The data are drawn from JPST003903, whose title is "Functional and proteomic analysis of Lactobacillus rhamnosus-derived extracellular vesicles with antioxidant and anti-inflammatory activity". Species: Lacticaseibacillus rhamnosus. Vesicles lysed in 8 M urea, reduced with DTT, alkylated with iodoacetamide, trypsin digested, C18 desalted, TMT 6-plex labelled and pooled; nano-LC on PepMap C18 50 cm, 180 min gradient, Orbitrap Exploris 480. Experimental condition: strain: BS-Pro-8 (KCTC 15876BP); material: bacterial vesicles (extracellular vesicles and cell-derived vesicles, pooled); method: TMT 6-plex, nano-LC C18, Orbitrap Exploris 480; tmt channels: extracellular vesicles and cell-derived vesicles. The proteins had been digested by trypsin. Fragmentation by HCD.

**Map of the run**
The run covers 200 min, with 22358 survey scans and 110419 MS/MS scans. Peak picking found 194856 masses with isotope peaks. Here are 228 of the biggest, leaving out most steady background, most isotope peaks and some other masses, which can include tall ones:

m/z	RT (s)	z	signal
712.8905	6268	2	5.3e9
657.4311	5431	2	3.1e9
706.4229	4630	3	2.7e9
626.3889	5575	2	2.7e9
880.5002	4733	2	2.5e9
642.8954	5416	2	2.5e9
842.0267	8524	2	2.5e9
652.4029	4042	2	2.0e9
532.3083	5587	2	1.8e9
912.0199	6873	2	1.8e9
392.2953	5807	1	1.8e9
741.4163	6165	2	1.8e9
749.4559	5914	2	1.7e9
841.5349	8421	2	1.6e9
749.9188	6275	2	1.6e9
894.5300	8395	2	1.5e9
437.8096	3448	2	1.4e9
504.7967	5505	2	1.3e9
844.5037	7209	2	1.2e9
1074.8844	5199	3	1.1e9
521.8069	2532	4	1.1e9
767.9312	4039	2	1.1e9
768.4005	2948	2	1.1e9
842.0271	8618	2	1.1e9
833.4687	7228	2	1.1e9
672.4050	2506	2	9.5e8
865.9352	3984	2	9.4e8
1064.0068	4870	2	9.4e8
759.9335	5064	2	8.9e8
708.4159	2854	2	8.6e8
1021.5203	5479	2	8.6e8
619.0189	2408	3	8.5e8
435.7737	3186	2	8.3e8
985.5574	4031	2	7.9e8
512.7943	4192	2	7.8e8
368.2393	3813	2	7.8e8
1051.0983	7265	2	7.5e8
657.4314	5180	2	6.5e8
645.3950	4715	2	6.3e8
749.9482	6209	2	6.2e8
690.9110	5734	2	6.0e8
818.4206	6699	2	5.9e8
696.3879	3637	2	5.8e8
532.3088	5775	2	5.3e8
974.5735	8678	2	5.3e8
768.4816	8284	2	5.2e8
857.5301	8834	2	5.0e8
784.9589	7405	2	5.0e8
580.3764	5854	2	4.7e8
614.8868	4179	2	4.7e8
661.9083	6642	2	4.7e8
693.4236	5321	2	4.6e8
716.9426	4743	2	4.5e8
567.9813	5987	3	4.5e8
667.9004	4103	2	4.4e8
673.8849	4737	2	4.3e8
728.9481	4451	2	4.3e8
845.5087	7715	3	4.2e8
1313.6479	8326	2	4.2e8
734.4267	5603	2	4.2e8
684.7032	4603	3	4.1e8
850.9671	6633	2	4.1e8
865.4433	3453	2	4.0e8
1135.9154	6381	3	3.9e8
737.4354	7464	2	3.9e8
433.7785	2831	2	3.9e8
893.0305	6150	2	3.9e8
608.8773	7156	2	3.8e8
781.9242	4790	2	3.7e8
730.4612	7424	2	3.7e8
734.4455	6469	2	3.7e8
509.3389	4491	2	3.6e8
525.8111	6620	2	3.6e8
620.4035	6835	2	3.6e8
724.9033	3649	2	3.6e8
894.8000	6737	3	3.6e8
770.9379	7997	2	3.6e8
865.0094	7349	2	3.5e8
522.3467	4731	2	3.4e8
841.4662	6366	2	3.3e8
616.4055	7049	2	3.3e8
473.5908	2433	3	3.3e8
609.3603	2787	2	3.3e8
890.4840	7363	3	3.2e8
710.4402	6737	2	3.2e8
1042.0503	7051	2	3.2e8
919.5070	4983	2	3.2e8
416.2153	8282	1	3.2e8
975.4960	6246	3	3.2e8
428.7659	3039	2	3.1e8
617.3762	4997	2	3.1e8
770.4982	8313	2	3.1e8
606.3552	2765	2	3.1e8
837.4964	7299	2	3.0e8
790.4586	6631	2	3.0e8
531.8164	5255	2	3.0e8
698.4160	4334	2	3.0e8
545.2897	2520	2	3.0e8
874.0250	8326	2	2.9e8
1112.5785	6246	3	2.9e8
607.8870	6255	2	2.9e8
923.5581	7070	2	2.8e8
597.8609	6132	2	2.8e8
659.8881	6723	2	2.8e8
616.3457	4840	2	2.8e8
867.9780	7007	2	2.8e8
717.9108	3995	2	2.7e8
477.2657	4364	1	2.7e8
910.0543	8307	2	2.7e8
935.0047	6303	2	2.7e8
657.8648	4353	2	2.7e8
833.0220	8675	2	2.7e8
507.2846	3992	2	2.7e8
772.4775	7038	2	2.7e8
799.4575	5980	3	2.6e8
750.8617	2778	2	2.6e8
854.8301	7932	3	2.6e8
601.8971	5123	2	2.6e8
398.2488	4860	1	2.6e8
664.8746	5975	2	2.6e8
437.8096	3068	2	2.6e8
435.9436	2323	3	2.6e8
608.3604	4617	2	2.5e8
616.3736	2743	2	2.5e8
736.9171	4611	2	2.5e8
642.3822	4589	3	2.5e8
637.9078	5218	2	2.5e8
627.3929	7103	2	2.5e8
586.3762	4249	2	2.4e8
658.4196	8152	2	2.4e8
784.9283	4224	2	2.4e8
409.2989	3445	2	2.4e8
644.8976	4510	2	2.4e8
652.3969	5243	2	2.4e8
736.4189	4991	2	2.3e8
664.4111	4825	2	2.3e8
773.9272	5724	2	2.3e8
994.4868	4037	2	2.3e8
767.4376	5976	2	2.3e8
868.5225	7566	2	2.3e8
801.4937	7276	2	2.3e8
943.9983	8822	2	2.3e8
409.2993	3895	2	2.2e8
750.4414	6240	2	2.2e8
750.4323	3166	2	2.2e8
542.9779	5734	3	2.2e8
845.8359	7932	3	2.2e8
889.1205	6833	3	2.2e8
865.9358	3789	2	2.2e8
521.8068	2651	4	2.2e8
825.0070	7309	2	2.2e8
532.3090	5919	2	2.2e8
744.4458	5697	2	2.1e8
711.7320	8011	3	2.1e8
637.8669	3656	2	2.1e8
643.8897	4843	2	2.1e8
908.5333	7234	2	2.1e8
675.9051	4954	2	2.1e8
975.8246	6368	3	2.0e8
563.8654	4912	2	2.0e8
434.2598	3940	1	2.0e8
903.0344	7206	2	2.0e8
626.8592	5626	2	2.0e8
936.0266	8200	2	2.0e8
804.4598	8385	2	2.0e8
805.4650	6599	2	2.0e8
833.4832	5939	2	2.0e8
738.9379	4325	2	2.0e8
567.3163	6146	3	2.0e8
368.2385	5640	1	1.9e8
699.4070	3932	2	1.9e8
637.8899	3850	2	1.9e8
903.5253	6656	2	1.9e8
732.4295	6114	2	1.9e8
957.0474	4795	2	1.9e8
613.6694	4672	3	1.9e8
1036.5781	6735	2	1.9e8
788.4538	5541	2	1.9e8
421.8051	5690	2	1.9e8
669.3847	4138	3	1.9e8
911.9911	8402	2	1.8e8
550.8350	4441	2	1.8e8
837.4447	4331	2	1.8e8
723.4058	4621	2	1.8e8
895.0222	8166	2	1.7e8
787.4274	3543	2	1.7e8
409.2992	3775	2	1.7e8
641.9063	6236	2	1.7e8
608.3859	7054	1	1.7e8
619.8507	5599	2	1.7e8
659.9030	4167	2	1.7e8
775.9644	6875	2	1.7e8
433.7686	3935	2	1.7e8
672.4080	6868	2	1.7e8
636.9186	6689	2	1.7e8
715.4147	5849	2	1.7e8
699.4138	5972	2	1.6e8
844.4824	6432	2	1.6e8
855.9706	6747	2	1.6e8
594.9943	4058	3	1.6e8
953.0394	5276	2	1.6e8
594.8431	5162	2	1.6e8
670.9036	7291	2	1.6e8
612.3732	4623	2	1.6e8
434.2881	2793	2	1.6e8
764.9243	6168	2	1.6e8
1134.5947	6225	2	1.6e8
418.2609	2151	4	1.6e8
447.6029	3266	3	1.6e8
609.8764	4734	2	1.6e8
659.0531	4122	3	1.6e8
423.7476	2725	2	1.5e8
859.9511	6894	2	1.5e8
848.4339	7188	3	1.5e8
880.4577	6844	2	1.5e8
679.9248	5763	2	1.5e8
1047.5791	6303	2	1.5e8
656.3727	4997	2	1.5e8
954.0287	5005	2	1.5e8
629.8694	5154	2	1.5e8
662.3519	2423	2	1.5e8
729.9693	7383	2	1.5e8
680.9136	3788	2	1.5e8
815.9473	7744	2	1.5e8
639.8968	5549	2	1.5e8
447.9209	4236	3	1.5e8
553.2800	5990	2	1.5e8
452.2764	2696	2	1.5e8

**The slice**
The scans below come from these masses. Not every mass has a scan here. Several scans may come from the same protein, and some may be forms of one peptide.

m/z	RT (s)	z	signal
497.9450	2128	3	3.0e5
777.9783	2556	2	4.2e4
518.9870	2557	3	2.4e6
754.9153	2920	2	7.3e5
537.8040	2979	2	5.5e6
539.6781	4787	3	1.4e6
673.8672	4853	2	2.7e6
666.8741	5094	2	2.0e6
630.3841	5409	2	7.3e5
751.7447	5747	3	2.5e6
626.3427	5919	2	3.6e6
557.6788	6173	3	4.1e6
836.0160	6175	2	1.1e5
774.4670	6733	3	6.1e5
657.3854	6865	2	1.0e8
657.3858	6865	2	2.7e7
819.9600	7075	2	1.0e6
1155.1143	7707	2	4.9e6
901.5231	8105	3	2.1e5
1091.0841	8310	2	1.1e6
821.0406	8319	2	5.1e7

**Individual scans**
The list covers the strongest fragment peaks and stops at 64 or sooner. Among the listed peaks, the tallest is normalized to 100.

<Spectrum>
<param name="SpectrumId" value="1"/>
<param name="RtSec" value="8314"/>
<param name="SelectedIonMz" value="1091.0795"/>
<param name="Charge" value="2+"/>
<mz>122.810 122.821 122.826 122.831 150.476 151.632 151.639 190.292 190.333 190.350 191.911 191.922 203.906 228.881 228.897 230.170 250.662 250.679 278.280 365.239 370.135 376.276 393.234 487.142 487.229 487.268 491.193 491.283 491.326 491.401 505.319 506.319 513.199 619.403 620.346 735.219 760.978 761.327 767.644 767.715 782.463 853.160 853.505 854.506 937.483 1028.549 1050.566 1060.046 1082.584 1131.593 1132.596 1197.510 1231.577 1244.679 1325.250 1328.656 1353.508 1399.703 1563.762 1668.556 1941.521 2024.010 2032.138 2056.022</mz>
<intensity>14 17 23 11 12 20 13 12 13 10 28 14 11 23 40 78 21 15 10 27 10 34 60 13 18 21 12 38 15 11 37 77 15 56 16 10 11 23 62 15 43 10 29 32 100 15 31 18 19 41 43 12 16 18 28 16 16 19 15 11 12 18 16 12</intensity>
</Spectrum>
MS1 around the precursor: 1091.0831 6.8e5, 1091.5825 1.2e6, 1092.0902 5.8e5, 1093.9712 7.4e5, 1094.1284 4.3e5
Peptide candidates:
1. [+229.1629]-YIIYAYDLPGYDEK[+229.1629] (99%)
From: Amino acid ABC transporter ATP-binding protein (BWR10_05020, A0A0J6TJZ3)
Peak annotations:
| m/z | ion |
|---|---|
| 230.170 | whole tag |
| 365.239 | a1 |
| 376.276 | y1 |
| 393.234 | b1 |
| 505.319 | y2 |
| 506.319 | b2 |
| 513.199 | internal YAYD |
| 619.403 | b3 |
| 620.346 | y3 |
| 782.463 | b4 |
| 853.505 | b5 |
| 854.506 | b5 isotope |
| 937.483 | y6 |
| 1050.566 | y7 |
| 1131.593 | b7 |
| 1132.596 | b7 isotope |
| 1244.679 | b8 |
| 1328.656 | y9 |
| 1399.703 | y10 |

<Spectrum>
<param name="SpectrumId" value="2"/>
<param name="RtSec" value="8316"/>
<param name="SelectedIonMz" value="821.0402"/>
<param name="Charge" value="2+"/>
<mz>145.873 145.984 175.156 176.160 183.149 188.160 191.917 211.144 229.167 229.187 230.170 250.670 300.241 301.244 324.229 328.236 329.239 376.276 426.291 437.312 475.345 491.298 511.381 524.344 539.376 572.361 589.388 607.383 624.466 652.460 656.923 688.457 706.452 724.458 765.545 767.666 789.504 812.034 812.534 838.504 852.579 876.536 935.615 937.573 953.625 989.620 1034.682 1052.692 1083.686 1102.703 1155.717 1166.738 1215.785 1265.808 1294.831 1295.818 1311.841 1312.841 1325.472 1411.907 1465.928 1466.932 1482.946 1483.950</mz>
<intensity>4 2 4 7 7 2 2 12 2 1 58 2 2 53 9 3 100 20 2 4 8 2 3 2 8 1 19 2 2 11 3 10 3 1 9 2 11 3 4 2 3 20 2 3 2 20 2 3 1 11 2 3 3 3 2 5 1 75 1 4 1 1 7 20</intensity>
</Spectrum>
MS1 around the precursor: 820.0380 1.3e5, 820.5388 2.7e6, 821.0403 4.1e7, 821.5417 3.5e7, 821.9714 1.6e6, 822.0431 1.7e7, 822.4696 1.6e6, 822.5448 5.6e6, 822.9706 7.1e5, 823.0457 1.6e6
Peptide candidates:
1. [+229.1629]-VPIILSTVNVK[+229.1629] (99%)
From: Hydrolase (BWR10_13865, A0AAC9LY35)
Peak annotations:
| m/z | ion |
|---|---|
| 183.149 | internal PI-CO |
| 211.144 | internal PI |
| 230.170 | whole tag |
| 301.244 | a1 |
| 324.229 | internal PII |
| 329.239 | b1 |
| 376.276 | y1 |
| 426.291 | b2 |
| 437.312 | internal PIIL |
| 475.345 | y2 |
| 511.381 | a3 |
| 524.344 | internal PIILS |
| 539.376 | b3 |
| 572.361 | y3-NH3 |
| 589.388 | y3 |
| 624.466 | a4 |
| 652.460 | b4 |
| 656.923 | y10²⁺ |
| 688.457 | y4 |
| 765.545 | b5 |
| 789.504 | y5 |
| 812.034 | p-H2O²⁺ |
| 812.534 | p-NH3²⁺ |
| 852.579 | b6 |
| 876.536 | y6 |
| 935.615 | b7-H2O |
| 953.625 | b7 |
| 989.620 | y7 |
| 1034.682 | b8-H2O |
| 1052.692 | b8 |
| 1102.703 | y8 |
| 1166.738 | b9 |
| 1215.785 | y9 |
| 1265.808 | b10 |
| 1294.831 | y10-H2O |
| 1295.818 | y10-NH3 |
| 1312.841 | y10 |

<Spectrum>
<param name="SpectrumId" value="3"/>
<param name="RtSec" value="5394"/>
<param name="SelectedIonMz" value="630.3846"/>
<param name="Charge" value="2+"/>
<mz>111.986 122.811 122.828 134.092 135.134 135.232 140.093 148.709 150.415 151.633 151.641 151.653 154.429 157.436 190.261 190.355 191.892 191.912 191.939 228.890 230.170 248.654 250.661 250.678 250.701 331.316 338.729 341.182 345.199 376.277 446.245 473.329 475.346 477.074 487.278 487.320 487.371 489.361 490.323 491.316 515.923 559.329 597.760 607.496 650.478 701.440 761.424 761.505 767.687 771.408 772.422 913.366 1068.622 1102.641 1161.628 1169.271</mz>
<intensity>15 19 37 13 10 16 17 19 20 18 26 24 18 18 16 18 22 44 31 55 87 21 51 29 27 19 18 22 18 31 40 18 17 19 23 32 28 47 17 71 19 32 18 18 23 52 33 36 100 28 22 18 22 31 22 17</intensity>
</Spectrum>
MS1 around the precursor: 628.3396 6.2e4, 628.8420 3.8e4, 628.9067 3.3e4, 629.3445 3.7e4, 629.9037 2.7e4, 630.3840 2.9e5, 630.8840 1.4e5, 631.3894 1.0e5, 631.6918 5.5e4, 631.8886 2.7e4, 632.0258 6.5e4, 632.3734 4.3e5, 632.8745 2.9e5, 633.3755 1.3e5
Peptide candidates:
1. [+229.1629]-DTIPDLK[+229.1629] (50%)
2. anything else (50%)
From: Hydrolase (BWR10_13865, A0AAC9LY35), if the peptide is right
Peak annotations:
| m/z | ion |
|---|---|
| 230.170 | whole tag |
| 345.199 | b1 |
| 376.277 | y1 |
| 446.245 | b2 |
| 489.361 | y2 |
| 559.329 | b3 |
| 701.440 | y4 |
| 771.408 | b5 |

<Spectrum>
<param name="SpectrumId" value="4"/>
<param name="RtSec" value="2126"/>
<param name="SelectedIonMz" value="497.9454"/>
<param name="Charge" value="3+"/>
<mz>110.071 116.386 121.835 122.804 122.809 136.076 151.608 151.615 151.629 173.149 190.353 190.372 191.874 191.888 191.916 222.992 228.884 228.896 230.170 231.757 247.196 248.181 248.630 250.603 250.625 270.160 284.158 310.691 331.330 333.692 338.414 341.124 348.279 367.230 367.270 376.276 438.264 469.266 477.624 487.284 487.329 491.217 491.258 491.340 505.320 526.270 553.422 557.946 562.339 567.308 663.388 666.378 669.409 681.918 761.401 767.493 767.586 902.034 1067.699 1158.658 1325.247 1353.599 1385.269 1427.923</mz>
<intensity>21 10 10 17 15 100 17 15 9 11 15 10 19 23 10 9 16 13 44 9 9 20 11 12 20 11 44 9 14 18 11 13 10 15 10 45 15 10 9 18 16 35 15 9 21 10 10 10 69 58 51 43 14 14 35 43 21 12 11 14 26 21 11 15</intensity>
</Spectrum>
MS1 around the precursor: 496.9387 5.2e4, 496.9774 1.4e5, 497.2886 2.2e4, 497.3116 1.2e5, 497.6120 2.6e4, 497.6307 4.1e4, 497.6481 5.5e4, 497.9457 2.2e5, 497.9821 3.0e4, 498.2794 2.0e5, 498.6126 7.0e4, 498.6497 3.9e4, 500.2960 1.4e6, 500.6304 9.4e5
Peptide candidates:
1. [+229.1629]-HAEVYTGEK[+229.1629] (99%)
From: PTS fructose transporter subunit IIBC (E6L36_12445, A0A508YSU8)
Peak annotations:
| m/z | ion |
|---|---|
| 110.071 | imm. H |
| 136.076 | imm. Y |
| 230.170 | whole tag |
| 284.158 | b3²⁺ |
| 333.692 | b4²⁺ |
| 367.230 | b1 |
| 376.276 | y1 |
| 438.264 | b2 |
| 505.320 | y2 |
| 562.339 | y3 |
| 567.308 | b3 |
| 663.388 | y4 |
| 666.378 | b4 |

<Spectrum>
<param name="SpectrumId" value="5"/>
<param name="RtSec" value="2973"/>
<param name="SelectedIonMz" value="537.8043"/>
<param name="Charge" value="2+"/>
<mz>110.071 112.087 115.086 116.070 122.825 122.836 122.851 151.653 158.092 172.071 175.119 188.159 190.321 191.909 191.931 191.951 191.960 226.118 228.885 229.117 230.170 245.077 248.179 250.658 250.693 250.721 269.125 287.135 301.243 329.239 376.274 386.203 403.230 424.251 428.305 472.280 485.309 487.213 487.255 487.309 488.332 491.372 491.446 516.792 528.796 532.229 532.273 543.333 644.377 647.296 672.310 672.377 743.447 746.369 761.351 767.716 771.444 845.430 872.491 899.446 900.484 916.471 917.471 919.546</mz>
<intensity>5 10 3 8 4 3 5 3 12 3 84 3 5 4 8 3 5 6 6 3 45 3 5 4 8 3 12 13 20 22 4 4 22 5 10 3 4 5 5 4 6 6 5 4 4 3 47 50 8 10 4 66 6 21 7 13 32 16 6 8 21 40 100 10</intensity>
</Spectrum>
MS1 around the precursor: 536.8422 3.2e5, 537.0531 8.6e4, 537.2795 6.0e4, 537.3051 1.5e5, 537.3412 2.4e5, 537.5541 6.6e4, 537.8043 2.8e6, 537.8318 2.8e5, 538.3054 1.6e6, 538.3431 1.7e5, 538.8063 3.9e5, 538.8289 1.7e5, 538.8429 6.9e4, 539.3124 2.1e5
Peptide candidates:
1. [+229.1629]-VVDEVER (99%)
From: Glycosyl transferase (CYJ91_08865, A0AAP8IZI8)
Peak annotations:
| m/z | ion |
|---|---|
| 112.087 | imm. R-NH3 |
| 158.092 | y1-NH3 |
| 175.119 | y1 |
| 229.117 | internal EV |
| 230.170 | whole tag |
| 245.077 | internal DE |
| 287.135 | y2-NH3 |
| 301.243 | a1 |
| 329.239 | b1 |
| 386.203 | y3-NH3 |
| 403.230 | y3 |
| 428.305 | b2 |
| 528.796 | p-H2O²⁺ |
| 532.273 | y4 |
| 543.333 | b3 |
| 644.377 | a4 |
| 647.296 | y5 |
| 672.377 | b4 |
| 743.447 | a5 |
| 746.369 | y6 |
| 771.444 | b5 |
| 872.491 | a6 |
| 900.484 | b6 |

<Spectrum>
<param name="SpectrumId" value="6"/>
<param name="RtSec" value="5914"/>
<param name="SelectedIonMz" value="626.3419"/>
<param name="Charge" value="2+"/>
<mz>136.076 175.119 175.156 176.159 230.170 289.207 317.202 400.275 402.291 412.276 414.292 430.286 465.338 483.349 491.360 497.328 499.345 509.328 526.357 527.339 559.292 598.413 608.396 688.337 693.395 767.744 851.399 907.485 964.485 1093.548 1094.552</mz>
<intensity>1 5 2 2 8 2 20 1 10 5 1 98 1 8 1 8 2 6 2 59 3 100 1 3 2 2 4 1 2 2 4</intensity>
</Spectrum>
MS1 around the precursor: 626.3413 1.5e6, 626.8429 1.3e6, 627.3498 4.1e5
Peptide candidates:
1. [+229.1629]-DVDEYILR (90%)
From: Glycosyl transferase (CYJ91_08865, A0AAP8IZI8)
Peak annotations:
| m/z | ion |
|---|---|
| 136.076 | imm. Y |
| 175.119 | y1 |
| 230.170 | whole tag |
| 317.202 | a1 |
| 559.292 | b3 |
| 688.337 | b4 |
| 693.395 | y5 |
| 851.399 | b5 |
| 907.485 | y7 |
| 964.485 | b6 |

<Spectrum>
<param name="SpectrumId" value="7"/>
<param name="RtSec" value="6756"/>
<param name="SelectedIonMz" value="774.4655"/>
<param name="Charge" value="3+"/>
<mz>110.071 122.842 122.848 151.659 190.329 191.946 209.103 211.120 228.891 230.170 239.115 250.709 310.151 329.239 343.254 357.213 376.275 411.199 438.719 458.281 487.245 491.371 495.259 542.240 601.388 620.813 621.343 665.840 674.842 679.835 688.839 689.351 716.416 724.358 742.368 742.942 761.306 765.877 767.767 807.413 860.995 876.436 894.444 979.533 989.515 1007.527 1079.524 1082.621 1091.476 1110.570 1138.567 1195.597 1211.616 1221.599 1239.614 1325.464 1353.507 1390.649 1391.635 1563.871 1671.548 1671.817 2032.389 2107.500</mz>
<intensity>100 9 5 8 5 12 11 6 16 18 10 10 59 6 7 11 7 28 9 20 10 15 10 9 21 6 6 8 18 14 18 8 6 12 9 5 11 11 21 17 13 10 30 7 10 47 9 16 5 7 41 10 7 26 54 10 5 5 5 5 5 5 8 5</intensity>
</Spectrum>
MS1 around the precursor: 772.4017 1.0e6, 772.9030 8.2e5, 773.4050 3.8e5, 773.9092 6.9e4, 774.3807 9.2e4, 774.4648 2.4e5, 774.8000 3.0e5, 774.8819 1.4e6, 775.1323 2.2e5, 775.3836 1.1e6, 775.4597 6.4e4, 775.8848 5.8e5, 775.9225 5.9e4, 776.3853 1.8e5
Peptide candidates:
1. [+229.1629]-VVFSTTAEAIK[+229.1629]DPQK[+229.1629] (90%)
From: PTS fructose transporter subunit IIBC (E6L36_12445, A0A508YSU8)
Peak annotations:
| m/z | ion |
|---|---|
| 230.170 | whole tag |
| 329.239 | b1 |
| 376.275 | y1 |
| 601.388 | y3 |
| 716.416 | y4 |
| 860.995 | b12²⁺ |

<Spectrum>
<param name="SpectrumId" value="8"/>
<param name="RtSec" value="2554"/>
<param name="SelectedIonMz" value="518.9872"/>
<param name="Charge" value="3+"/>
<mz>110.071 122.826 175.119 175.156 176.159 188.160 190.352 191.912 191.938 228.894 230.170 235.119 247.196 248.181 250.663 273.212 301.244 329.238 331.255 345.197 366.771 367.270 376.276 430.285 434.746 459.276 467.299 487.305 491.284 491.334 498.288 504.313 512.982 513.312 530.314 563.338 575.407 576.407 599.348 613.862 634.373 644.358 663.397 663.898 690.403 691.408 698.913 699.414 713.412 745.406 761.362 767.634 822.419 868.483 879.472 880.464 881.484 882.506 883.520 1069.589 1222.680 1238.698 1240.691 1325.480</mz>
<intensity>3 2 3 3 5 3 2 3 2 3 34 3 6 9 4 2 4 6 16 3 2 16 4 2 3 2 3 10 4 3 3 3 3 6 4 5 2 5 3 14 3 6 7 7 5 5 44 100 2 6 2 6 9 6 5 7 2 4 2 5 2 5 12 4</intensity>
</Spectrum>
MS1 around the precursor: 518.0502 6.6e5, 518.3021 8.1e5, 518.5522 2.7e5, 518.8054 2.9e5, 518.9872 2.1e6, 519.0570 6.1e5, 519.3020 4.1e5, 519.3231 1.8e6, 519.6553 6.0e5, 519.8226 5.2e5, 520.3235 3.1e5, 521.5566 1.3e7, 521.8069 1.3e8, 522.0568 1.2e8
Peptide candidates:
1. [+229.1629]-VTYNDK[+229.1629]K[+229.1629] (90%)
From: Amino acid ABC transporter ATP-binding protein (BWR10_05020, A0A0J6TJZ3)
Peak annotations:
| m/z | ion |
|---|---|
| 230.170 | whole tag |
| 301.244 | a1 |
| 329.238 | b1 |
| 367.270 | y2²⁺ |
| 376.276 | y1 |
| 430.285 | b2 |
| 512.982 | p-H2O³⁺ |
| 513.312 | p-NH3³⁺ |
| 563.338 | y5²⁺ |
| 613.862 | y6²⁺ |
| 822.419 | b5 |

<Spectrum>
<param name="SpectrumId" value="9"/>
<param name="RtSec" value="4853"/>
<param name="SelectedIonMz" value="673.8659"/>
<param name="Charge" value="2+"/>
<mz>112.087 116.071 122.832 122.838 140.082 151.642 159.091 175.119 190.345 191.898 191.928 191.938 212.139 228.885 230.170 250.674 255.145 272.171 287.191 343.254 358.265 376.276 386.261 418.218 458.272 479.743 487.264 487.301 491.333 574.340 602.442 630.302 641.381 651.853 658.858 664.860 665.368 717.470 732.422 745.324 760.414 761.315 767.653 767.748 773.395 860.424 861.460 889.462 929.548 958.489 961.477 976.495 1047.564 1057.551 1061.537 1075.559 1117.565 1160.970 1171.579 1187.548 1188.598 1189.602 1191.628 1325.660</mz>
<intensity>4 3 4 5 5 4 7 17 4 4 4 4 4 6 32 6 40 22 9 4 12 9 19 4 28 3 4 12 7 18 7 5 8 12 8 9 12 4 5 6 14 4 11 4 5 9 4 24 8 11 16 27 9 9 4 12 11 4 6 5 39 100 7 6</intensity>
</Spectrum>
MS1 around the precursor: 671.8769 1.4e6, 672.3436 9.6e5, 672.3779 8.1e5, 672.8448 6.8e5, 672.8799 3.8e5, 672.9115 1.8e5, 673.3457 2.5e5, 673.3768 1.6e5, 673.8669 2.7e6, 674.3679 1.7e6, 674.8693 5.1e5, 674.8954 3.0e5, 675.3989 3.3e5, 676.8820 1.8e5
Peptide candidates:
1. [+229.1629]-GVTSWESVPR (99%)
From: Amino acid ABC transporter ATP-binding protein (BWR10_05020, A0A0J6TJZ3)
Peak annotations:
| m/z | ion |
|---|---|
| 112.087 | imm. R-NH3 |
| 159.091 | imm. W |
| 175.119 | y1 |
| 230.170 | whole tag |
| 255.145 | y2-NH3 |
| 272.171 | y2 |
| 287.191 | b1 |
| 358.265 | a2 |
| 386.261 | b2 |
| 458.272 | y4 |
| 487.301 | b3 |
| 574.340 | b4 |
| 664.860 | p-H2O²⁺ |
| 665.368 | p-H2O²⁺ isotope |
| 732.422 | a5 |
| 760.414 | b5 |
| 773.395 | y6 |
| 860.424 | y7 |
| 889.462 | b6 |
| 958.489 | b7-H2O |
| 961.477 | y8 |
| 976.495 | b7 |
| 1047.564 | a8 |
| 1057.551 | b8-H2O |
| 1075.559 | b8 |

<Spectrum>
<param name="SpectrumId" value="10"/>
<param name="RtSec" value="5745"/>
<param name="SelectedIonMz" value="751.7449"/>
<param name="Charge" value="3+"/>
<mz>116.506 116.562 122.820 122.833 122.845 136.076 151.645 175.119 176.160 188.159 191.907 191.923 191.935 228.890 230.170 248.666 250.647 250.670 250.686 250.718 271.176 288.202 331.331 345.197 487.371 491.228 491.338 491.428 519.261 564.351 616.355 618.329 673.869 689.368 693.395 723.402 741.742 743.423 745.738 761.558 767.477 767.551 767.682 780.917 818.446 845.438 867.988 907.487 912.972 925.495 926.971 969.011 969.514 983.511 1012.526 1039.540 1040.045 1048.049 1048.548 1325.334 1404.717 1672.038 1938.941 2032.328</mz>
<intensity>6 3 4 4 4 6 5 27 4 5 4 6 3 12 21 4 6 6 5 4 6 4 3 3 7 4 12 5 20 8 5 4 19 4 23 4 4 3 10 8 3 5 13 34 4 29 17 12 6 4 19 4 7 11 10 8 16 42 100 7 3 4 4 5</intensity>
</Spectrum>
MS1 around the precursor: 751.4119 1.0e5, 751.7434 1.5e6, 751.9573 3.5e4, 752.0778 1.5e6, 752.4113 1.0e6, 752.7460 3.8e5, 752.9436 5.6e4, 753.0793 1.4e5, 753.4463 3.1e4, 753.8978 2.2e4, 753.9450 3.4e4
Against scan 6, the neutral mass is about 1001.54 Da heavier. Shared peaks include that scan's y1, y5 and y7.
Peptide candidates:
1. [+229.1629]-SSDVAANK[+229.1629]DVDEYILR (99%)
From: Glycosyl transferase (CYJ91_08865, A0AAP8IZI8)
Peak annotations:
| m/z | ion |
|---|---|
| 136.076 | imm. Y |
| 175.119 | y1 |
| 230.170 | whole tag |
| 271.176 | y2-NH3 |
| 288.202 | y2 |
| 519.261 | b3 |
| 564.351 | y4 |
| 616.355 | b8²⁺ |
| 618.329 | b4 |
| 673.869 | b9²⁺ |
| 689.368 | b5 |
| 693.395 | y5 |
| 723.402 | b10²⁺ |
| 745.738 | p-H2O³⁺ |
| 780.917 | b11²⁺ |
| 818.446 | y12²⁺ |
| 845.438 | b12²⁺ |
| 867.988 | y13²⁺ |
| 907.487 | y7 |
| 925.495 | y14²⁺ |
| 926.971 | b13²⁺ |
| 969.011 | y15²⁺ |
| 969.514 | y15²⁺ isotope |
| 983.511 | b14²⁺ |
| 1040.045 | b15²⁺ |

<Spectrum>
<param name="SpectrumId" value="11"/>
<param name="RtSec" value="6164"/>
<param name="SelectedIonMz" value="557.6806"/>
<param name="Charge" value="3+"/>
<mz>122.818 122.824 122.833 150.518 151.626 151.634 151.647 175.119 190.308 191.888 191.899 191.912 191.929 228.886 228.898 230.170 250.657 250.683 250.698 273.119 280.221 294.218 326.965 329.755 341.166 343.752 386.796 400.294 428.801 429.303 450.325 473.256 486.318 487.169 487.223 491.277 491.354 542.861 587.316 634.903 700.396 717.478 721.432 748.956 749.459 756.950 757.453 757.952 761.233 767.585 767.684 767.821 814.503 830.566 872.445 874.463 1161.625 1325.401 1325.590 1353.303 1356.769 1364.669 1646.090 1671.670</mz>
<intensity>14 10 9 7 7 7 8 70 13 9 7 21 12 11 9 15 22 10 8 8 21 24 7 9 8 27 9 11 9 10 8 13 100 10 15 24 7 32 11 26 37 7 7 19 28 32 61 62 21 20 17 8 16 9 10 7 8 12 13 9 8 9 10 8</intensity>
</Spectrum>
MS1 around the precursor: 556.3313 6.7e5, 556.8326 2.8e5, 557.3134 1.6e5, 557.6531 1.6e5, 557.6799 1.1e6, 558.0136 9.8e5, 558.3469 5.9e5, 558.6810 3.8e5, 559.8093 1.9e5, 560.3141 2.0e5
Peptide candidates:
1. [+229.1629]-K[+229.1629]VLGDLPSIDR (99%)
From: Hydrolase (BWR10_13865, A0AAC9LY35)
Peak annotations:
| m/z | ion |
|---|---|
| 175.119 | y1 |
| 230.170 | whole tag |
| 273.119 | y2-NH3 |
| 294.218 | b1²⁺ |
| 343.752 | b2²⁺ |
| 400.294 | b3²⁺ |
| 428.801 | b4²⁺ |
| 429.303 | b4²⁺ isotope |
| 486.318 | b5²⁺ |
| 542.861 | b6²⁺ |
| 587.316 | y5 |
| 634.903 | b8²⁺ |
| 700.396 | y6 |
| 748.956 | b10²⁺ |
| 749.459 | b10²⁺ isotope |
| 872.445 | y8 |

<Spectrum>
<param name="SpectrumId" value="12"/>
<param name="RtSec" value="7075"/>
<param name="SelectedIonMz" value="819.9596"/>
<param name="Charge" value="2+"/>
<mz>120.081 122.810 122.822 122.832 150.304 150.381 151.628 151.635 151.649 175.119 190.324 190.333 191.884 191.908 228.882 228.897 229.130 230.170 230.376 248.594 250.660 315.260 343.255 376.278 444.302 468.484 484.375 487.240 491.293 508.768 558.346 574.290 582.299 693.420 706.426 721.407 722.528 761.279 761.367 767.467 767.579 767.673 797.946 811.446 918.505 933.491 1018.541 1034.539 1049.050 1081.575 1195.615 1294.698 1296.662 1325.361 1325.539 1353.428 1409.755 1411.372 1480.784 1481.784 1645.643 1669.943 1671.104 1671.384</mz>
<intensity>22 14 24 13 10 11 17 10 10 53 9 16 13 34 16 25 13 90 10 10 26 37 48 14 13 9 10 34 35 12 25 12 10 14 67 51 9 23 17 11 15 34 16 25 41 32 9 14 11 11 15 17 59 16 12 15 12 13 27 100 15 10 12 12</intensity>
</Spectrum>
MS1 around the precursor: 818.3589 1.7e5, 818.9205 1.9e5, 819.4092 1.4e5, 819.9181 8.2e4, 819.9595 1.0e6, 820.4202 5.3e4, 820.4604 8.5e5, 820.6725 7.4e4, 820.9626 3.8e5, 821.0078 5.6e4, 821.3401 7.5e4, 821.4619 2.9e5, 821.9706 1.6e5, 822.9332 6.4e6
Peptide candidates:
1. [+229.1629]-ITNYPDTFIVAR (99%)
From: N-acetyltransferase (CYJ91_13950, A0AAP8LUY1)
Peak annotations:
| m/z | ion |
|---|---|
| 120.081 | imm. F |
| 175.119 | y1 |
| 229.130 | y2-NH3 |
| 230.170 | whole tag |
| 315.260 | a1 |
| 343.255 | b1 |
| 444.302 | b2 |
| 558.346 | b3 |
| 574.290 | internal PDTFI |
| 693.420 | a4 |
| 706.426 | y6 |
| 721.407 | b4 |
| 811.446 | p-NH3²⁺ |
| 918.505 | y8 |
| 933.491 | b6 |
| 1034.539 | b7 |
| 1081.575 | y9 |
| 1195.615 | y10 |
| 1294.698 | b9 |
| 1296.662 | y11 |

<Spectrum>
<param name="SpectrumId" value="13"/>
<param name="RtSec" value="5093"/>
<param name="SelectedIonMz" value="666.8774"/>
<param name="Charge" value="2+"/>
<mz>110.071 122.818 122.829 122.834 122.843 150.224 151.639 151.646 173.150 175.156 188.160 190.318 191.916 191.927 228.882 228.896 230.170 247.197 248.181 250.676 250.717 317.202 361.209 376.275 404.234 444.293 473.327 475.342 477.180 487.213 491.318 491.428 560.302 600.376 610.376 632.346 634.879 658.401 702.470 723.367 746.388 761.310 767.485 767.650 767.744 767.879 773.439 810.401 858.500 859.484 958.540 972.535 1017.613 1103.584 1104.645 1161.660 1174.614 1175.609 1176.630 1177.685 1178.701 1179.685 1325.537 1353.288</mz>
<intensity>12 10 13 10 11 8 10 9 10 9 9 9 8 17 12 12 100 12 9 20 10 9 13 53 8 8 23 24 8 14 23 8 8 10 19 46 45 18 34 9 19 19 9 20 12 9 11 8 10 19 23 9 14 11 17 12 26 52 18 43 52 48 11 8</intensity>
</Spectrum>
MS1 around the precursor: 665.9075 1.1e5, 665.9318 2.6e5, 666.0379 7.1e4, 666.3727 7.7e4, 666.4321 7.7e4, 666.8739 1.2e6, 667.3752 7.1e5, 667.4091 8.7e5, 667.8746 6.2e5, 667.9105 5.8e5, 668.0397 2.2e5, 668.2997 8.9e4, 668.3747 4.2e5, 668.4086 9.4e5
Peptide candidates:
1. [+229.1629]-MAQYSFK[+229.1629] (90%)
From: Glycosyl transferase (CYJ91_08865, A0AAP8IZI8)
Peak annotations:
| m/z | ion |
|---|---|
| 230.170 | whole tag |
| 361.209 | b1 |
| 376.275 | y1 |
| 560.302 | b3 |
| 610.376 | y3 |
| 723.367 | b4 |
| 773.439 | y4 |
| 810.401 | b5 |
| 972.535 | y6 |

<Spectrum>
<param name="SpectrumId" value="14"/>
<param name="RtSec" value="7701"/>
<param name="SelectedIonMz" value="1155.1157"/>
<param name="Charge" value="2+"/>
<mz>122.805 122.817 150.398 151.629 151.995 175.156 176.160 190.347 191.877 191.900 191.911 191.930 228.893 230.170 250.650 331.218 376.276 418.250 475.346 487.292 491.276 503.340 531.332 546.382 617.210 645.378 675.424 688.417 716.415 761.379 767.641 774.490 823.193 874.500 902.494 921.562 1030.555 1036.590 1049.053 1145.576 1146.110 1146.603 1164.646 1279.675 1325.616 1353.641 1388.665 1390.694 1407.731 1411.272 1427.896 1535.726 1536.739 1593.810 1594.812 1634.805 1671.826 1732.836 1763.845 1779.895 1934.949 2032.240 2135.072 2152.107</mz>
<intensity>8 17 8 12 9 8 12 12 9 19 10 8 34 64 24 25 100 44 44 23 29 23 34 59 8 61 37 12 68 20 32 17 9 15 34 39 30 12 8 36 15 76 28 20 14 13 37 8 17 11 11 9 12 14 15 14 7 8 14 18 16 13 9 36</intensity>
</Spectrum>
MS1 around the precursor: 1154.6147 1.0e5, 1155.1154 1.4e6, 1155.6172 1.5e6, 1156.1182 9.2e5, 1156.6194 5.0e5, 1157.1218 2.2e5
Peptide candidates:
1. [+229.1629]-TSINAWQDQDFVEAVK[+229.1629] (99%)
From: Hydrolase (BWR10_13865, A0AAC9LY35)
Peak annotations:
| m/z | ion |
|---|---|
| 230.170 | whole tag |
| 331.218 | b1 |
| 376.276 | y1 |
| 418.250 | b2 |
| 475.346 | y2 |
| 503.340 | a3 |
| 531.332 | b3 |
| 546.382 | y3 |
| 645.378 | b4 |
| 675.424 | y4 |
| 688.417 | a5 |
| 716.415 | b5 |
| 774.490 | y5 |
| 874.500 | a6 |
| 902.494 | b6 |
| 921.562 | y6 |
| 1030.555 | b7 |
| 1036.590 | y7 |
| 1145.576 | b8 |
| 1146.110 | p-H2O²⁺ |
| 1146.603 | p-NH3²⁺ |
| 1164.646 | y8 |
| 1279.675 | y9 |
| 1388.665 | b10 |
| 1390.694 | y10-NH3 |
| 1407.731 | y10 |
| 1535.726 | b11 |
| 1536.739 | b11 isotope |
| 1593.810 | y11 |
| 1594.812 | y11 isotope |
| 1634.805 | b12 |
| 1763.845 | b13 |

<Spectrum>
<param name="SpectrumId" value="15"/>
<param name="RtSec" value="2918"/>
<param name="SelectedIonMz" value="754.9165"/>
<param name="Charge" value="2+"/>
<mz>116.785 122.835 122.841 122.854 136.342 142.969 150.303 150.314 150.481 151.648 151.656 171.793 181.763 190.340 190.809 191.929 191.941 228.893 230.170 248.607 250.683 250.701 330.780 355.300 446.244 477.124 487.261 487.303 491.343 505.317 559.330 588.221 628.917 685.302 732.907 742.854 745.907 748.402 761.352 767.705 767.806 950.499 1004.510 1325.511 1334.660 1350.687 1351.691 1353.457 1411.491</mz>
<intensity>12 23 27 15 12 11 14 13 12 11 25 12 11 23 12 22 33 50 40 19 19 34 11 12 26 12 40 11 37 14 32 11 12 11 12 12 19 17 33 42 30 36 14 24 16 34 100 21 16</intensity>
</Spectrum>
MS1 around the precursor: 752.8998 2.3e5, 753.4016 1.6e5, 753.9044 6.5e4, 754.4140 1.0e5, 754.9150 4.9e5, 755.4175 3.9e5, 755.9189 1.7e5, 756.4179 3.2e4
Peptide candidates:
1. [+229.1629]-SELTTNEEK[+229.1629] (55%)
2. anything else (45%)
From: PTS fructose transporter subunit IIBC (E6L36_12445, A0A508YSU8), if the peptide is right
Peak annotations:
| m/z | ion |
|---|---|
| 230.170 | whole tag |
| 446.244 | b2 |
| 487.303 | y2-H2O |
| 505.317 | y2 |
| 559.330 | b3 |
| 745.907 | p-H2O²⁺ |
| 748.402 | y4 |
| 950.499 | y6 |
| 1004.510 | b7 |

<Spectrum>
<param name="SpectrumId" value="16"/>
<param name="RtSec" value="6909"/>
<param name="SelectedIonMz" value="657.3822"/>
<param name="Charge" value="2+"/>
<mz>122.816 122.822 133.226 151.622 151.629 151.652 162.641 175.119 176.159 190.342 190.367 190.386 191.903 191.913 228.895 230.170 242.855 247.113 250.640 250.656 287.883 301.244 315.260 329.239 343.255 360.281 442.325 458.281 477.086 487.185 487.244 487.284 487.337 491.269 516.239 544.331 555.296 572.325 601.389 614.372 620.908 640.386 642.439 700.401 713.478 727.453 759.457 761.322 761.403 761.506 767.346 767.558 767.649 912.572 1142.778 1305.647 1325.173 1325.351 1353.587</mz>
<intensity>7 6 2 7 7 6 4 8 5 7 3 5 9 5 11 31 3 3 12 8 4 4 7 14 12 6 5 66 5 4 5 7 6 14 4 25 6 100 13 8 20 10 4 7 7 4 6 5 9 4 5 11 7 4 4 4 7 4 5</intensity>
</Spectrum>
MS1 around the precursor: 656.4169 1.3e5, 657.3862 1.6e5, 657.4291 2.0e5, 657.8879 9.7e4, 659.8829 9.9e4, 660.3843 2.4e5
Peptide candidates:
1. [+229.1629]-VLGDLPSIDR (55%)
2. anything else (45%)
From: Hydrolase (BWR10_13865, A0AAC9LY35), if the peptide is right
Peak annotations:
| m/z | ion |
|---|---|
| 175.119 | y1 |
| 230.170 | whole tag |
| 301.244 | a1 |
| 329.239 | b1 |
| 442.325 | b2 |
| 614.372 | b4 |
| 700.401 | y6 |
| 727.453 | b5 |

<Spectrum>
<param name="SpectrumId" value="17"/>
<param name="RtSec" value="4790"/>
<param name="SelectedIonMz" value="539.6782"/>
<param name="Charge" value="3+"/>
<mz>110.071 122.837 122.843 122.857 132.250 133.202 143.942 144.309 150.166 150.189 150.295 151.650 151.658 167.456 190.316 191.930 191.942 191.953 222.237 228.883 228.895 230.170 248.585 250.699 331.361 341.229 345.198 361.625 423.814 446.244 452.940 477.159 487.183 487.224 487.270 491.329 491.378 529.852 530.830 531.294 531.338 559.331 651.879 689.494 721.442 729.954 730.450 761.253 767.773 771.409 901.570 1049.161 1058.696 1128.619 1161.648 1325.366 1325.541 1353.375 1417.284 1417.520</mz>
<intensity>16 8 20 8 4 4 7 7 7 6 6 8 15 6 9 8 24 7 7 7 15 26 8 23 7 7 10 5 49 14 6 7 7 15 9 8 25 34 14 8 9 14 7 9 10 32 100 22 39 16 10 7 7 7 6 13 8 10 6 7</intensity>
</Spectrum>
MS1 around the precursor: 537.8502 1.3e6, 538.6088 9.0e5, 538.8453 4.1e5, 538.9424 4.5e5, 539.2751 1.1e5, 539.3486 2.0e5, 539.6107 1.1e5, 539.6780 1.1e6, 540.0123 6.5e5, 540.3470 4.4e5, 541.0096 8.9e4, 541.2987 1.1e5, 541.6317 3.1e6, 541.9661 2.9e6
Peptide candidates:
1. [+229.1629]-DTIPDLK[+229.1629]K[+229.1629] (90%)
From: Hydrolase (BWR10_13865, A0AAC9LY35)
Peak annotations:
| m/z | ion |
|---|---|
| 230.170 | whole tag |
| 345.198 | b1 |
| 423.814 | y3²⁺ |
| 446.244 | b2 |
| 529.852 | y5²⁺ |
| 531.338 | a3 |
| 559.331 | b3 |
| 771.409 | b5 |
| 1058.696 | y5 |

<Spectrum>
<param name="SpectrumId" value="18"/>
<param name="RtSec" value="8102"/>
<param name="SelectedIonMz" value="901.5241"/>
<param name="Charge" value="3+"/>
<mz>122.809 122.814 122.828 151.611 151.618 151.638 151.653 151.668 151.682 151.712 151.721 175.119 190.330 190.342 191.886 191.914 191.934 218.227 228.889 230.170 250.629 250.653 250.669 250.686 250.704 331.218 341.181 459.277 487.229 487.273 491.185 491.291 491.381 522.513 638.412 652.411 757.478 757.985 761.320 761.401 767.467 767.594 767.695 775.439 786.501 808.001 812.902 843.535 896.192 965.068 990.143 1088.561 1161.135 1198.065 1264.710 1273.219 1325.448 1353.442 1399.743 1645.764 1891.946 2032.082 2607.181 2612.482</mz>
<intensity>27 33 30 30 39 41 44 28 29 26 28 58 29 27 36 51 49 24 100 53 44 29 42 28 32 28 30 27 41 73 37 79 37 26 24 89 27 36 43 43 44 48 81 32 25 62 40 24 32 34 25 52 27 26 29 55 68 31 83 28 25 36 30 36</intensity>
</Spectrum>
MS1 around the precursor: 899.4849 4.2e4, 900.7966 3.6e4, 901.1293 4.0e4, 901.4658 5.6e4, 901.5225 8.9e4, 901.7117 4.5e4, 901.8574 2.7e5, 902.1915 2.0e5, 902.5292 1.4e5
Peptide candidates:
1. [+229.1629]-TQIFQVK[+229.1629]PLTPTDISTAIDR (90%)
From: Replication-associated recombination protein A (rarA_1, A0A6N2XVC0)
Peak annotations:
| m/z | ion |
|---|---|
| 175.119 | y1 |
| 230.170 | whole tag |
| 331.218 | b1 |
| 459.277 | b2 |
| 652.411 | b7²⁺ |
| 757.478 | b9²⁺ |
| 757.985 | b9²⁺ isotope |
| 775.439 | y7 |
| 808.001 | b10²⁺ |
| 1088.561 | y10 |
| 1264.710 | b19²⁺ |
| 1399.743 | y13 |

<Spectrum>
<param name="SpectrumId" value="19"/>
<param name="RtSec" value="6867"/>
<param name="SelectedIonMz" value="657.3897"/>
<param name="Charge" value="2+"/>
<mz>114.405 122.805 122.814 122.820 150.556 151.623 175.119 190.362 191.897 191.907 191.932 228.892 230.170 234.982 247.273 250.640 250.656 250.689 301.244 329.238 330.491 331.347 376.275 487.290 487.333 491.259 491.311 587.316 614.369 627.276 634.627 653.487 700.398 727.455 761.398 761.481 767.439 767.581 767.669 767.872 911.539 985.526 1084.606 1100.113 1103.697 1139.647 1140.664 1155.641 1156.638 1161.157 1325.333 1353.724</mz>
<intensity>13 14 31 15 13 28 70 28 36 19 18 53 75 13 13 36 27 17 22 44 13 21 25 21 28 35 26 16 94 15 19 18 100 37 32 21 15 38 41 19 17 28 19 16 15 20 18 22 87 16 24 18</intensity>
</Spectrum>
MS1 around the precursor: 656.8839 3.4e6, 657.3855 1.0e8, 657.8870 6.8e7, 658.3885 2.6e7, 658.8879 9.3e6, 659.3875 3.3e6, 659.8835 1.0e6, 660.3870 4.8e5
Against scan 11, the neutral mass is about 357.26 Da lighter. The peaks in common include scan 11's y1, y5 and y6.
Peptide candidates:
1. [+229.1629]-VLGDLPSIDR (60%)
2. anything else (40%)
From: Hydrolase (BWR10_13865, A0AAC9LY35), if the peptide is right
Peak annotations:
| m/z | ion |
|---|---|
| 175.119 | y1 |
| 230.170 | whole tag |
| 301.244 | a1 |
| 329.238 | b1 |
| 587.316 | y5 |
| 614.369 | b4 |
| 700.398 | y6 |
| 727.455 | b5 |
| 911.539 | b7 |
| 985.526 | y9 |
| 1139.647 | b9 |

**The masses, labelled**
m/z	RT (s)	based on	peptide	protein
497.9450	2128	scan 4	[+229.1629]-HAEVYTGEK[+229.1629]	PTS fructose transporter subunit IIBC (A0A508YSU8)
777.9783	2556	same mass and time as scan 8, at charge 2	[+229.1629]-VTYNDK[+229.1629]K[+229.1629]	Amino acid ABC transporter ATP-binding protein (A0A0J6TJZ3)
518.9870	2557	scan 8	[+229.1629]-VTYNDK[+229.1629]K[+229.1629]	Amino acid ABC transporter ATP-binding protein (A0A0J6TJZ3)
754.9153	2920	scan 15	[+229.1629]-SELTTNEEK[+229.1629] (uncertain)	PTS fructose transporter subunit IIBC (A0A508YSU8), if the peptide is right
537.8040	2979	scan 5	[+229.1629]-VVDEVER	Glycosyl transferase (A0AAP8IZI8)
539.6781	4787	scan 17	[+229.1629]-DTIPDLK[+229.1629]K[+229.1629]	Hydrolase (A0AAC9LY35)
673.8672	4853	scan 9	[+229.1629]-GVTSWESVPR	Amino acid ABC transporter ATP-binding protein (A0A0J6TJZ3)
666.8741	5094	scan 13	[+229.1629]-MAQYSFK[+229.1629]	Glycosyl transferase (A0AAP8IZI8)
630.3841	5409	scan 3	[+229.1629]-DTIPDLK[+229.1629] (uncertain)	Hydrolase (A0AAC9LY35), if the peptide is right
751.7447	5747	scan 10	[+229.1629]-SSDVAANK[+229.1629]DVDEYILR	Glycosyl transferase (A0AAP8IZI8)
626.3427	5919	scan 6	[+229.1629]-DVDEYILR	Glycosyl transferase (A0AAP8IZI8)
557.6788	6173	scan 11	[+229.1629]-K[+229.1629]VLGDLPSIDR	Hydrolase (A0AAC9LY35)
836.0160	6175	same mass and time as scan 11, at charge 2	[+229.1629]-K[+229.1629]VLGDLPSIDR	Hydrolase (A0AAC9LY35)
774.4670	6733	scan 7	[+229.1629]-VVFSTTAEAIK[+229.1629]DPQK[+229.1629]	PTS fructose transporter subunit IIBC (A0A508YSU8)
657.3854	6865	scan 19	[+229.1629]-VLGDLPSIDR (uncertain)	Hydrolase (A0AAC9LY35), if the peptide is right
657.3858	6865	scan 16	[+229.1629]-VLGDLPSIDR (uncertain)	Hydrolase (A0AAC9LY35), if the peptide is right
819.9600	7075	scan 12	[+229.1629]-ITNYPDTFIVAR	N-acetyltransferase (A0AAP8LUY1)
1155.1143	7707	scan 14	[+229.1629]-TSINAWQDQDFVEAVK[+229.1629]	Hydrolase (A0AAC9LY35)
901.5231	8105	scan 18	[+229.1629]-TQIFQVK[+229.1629]PLTPTDISTAIDR	Replication-associated recombination protein A (A0A6N2XVC0)
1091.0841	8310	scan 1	[+229.1629]-YIIYAYDLPGYDEK[+229.1629]	Amino acid ABC transporter ATP-binding protein (A0A0J6TJZ3)
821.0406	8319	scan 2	[+229.1629]-VPIILSTVNVK[+229.1629]	Hydrolase (A0AAC9LY35)

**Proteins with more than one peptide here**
- Scans 1, 8 and 9: 3 peptides of Amino acid ABC transporter ATP-binding protein (BWR10_05020, A0A0J6TJZ3). These scans cover residues 53-66 and 90-106 of its 118 residues.
- Scans 2, 11, 14 and 17: 4 peptides of Hydrolase (BWR10_13865, A0AAC9LY35). These scans cover residues 59-69 and 75-108 of its 207 residues. Scans 3, 16 and 19 may belong here too.
- Scans 4 and 7: 2 peptides of PTS fructose transporter subunit IIBC (E6L36_12445, A0A508YSU8). These scans cover residues 79-93 and 100-108 of its 480 residues. Scan 15 may belong here too.
- Scans 5, 6, 10 and 13: 4 peptides of Glycosyl transferase (CYJ91_08865, A0AAP8IZI8). These scans cover residues 230-236, 240-255 and 281-287 of its 321 residues.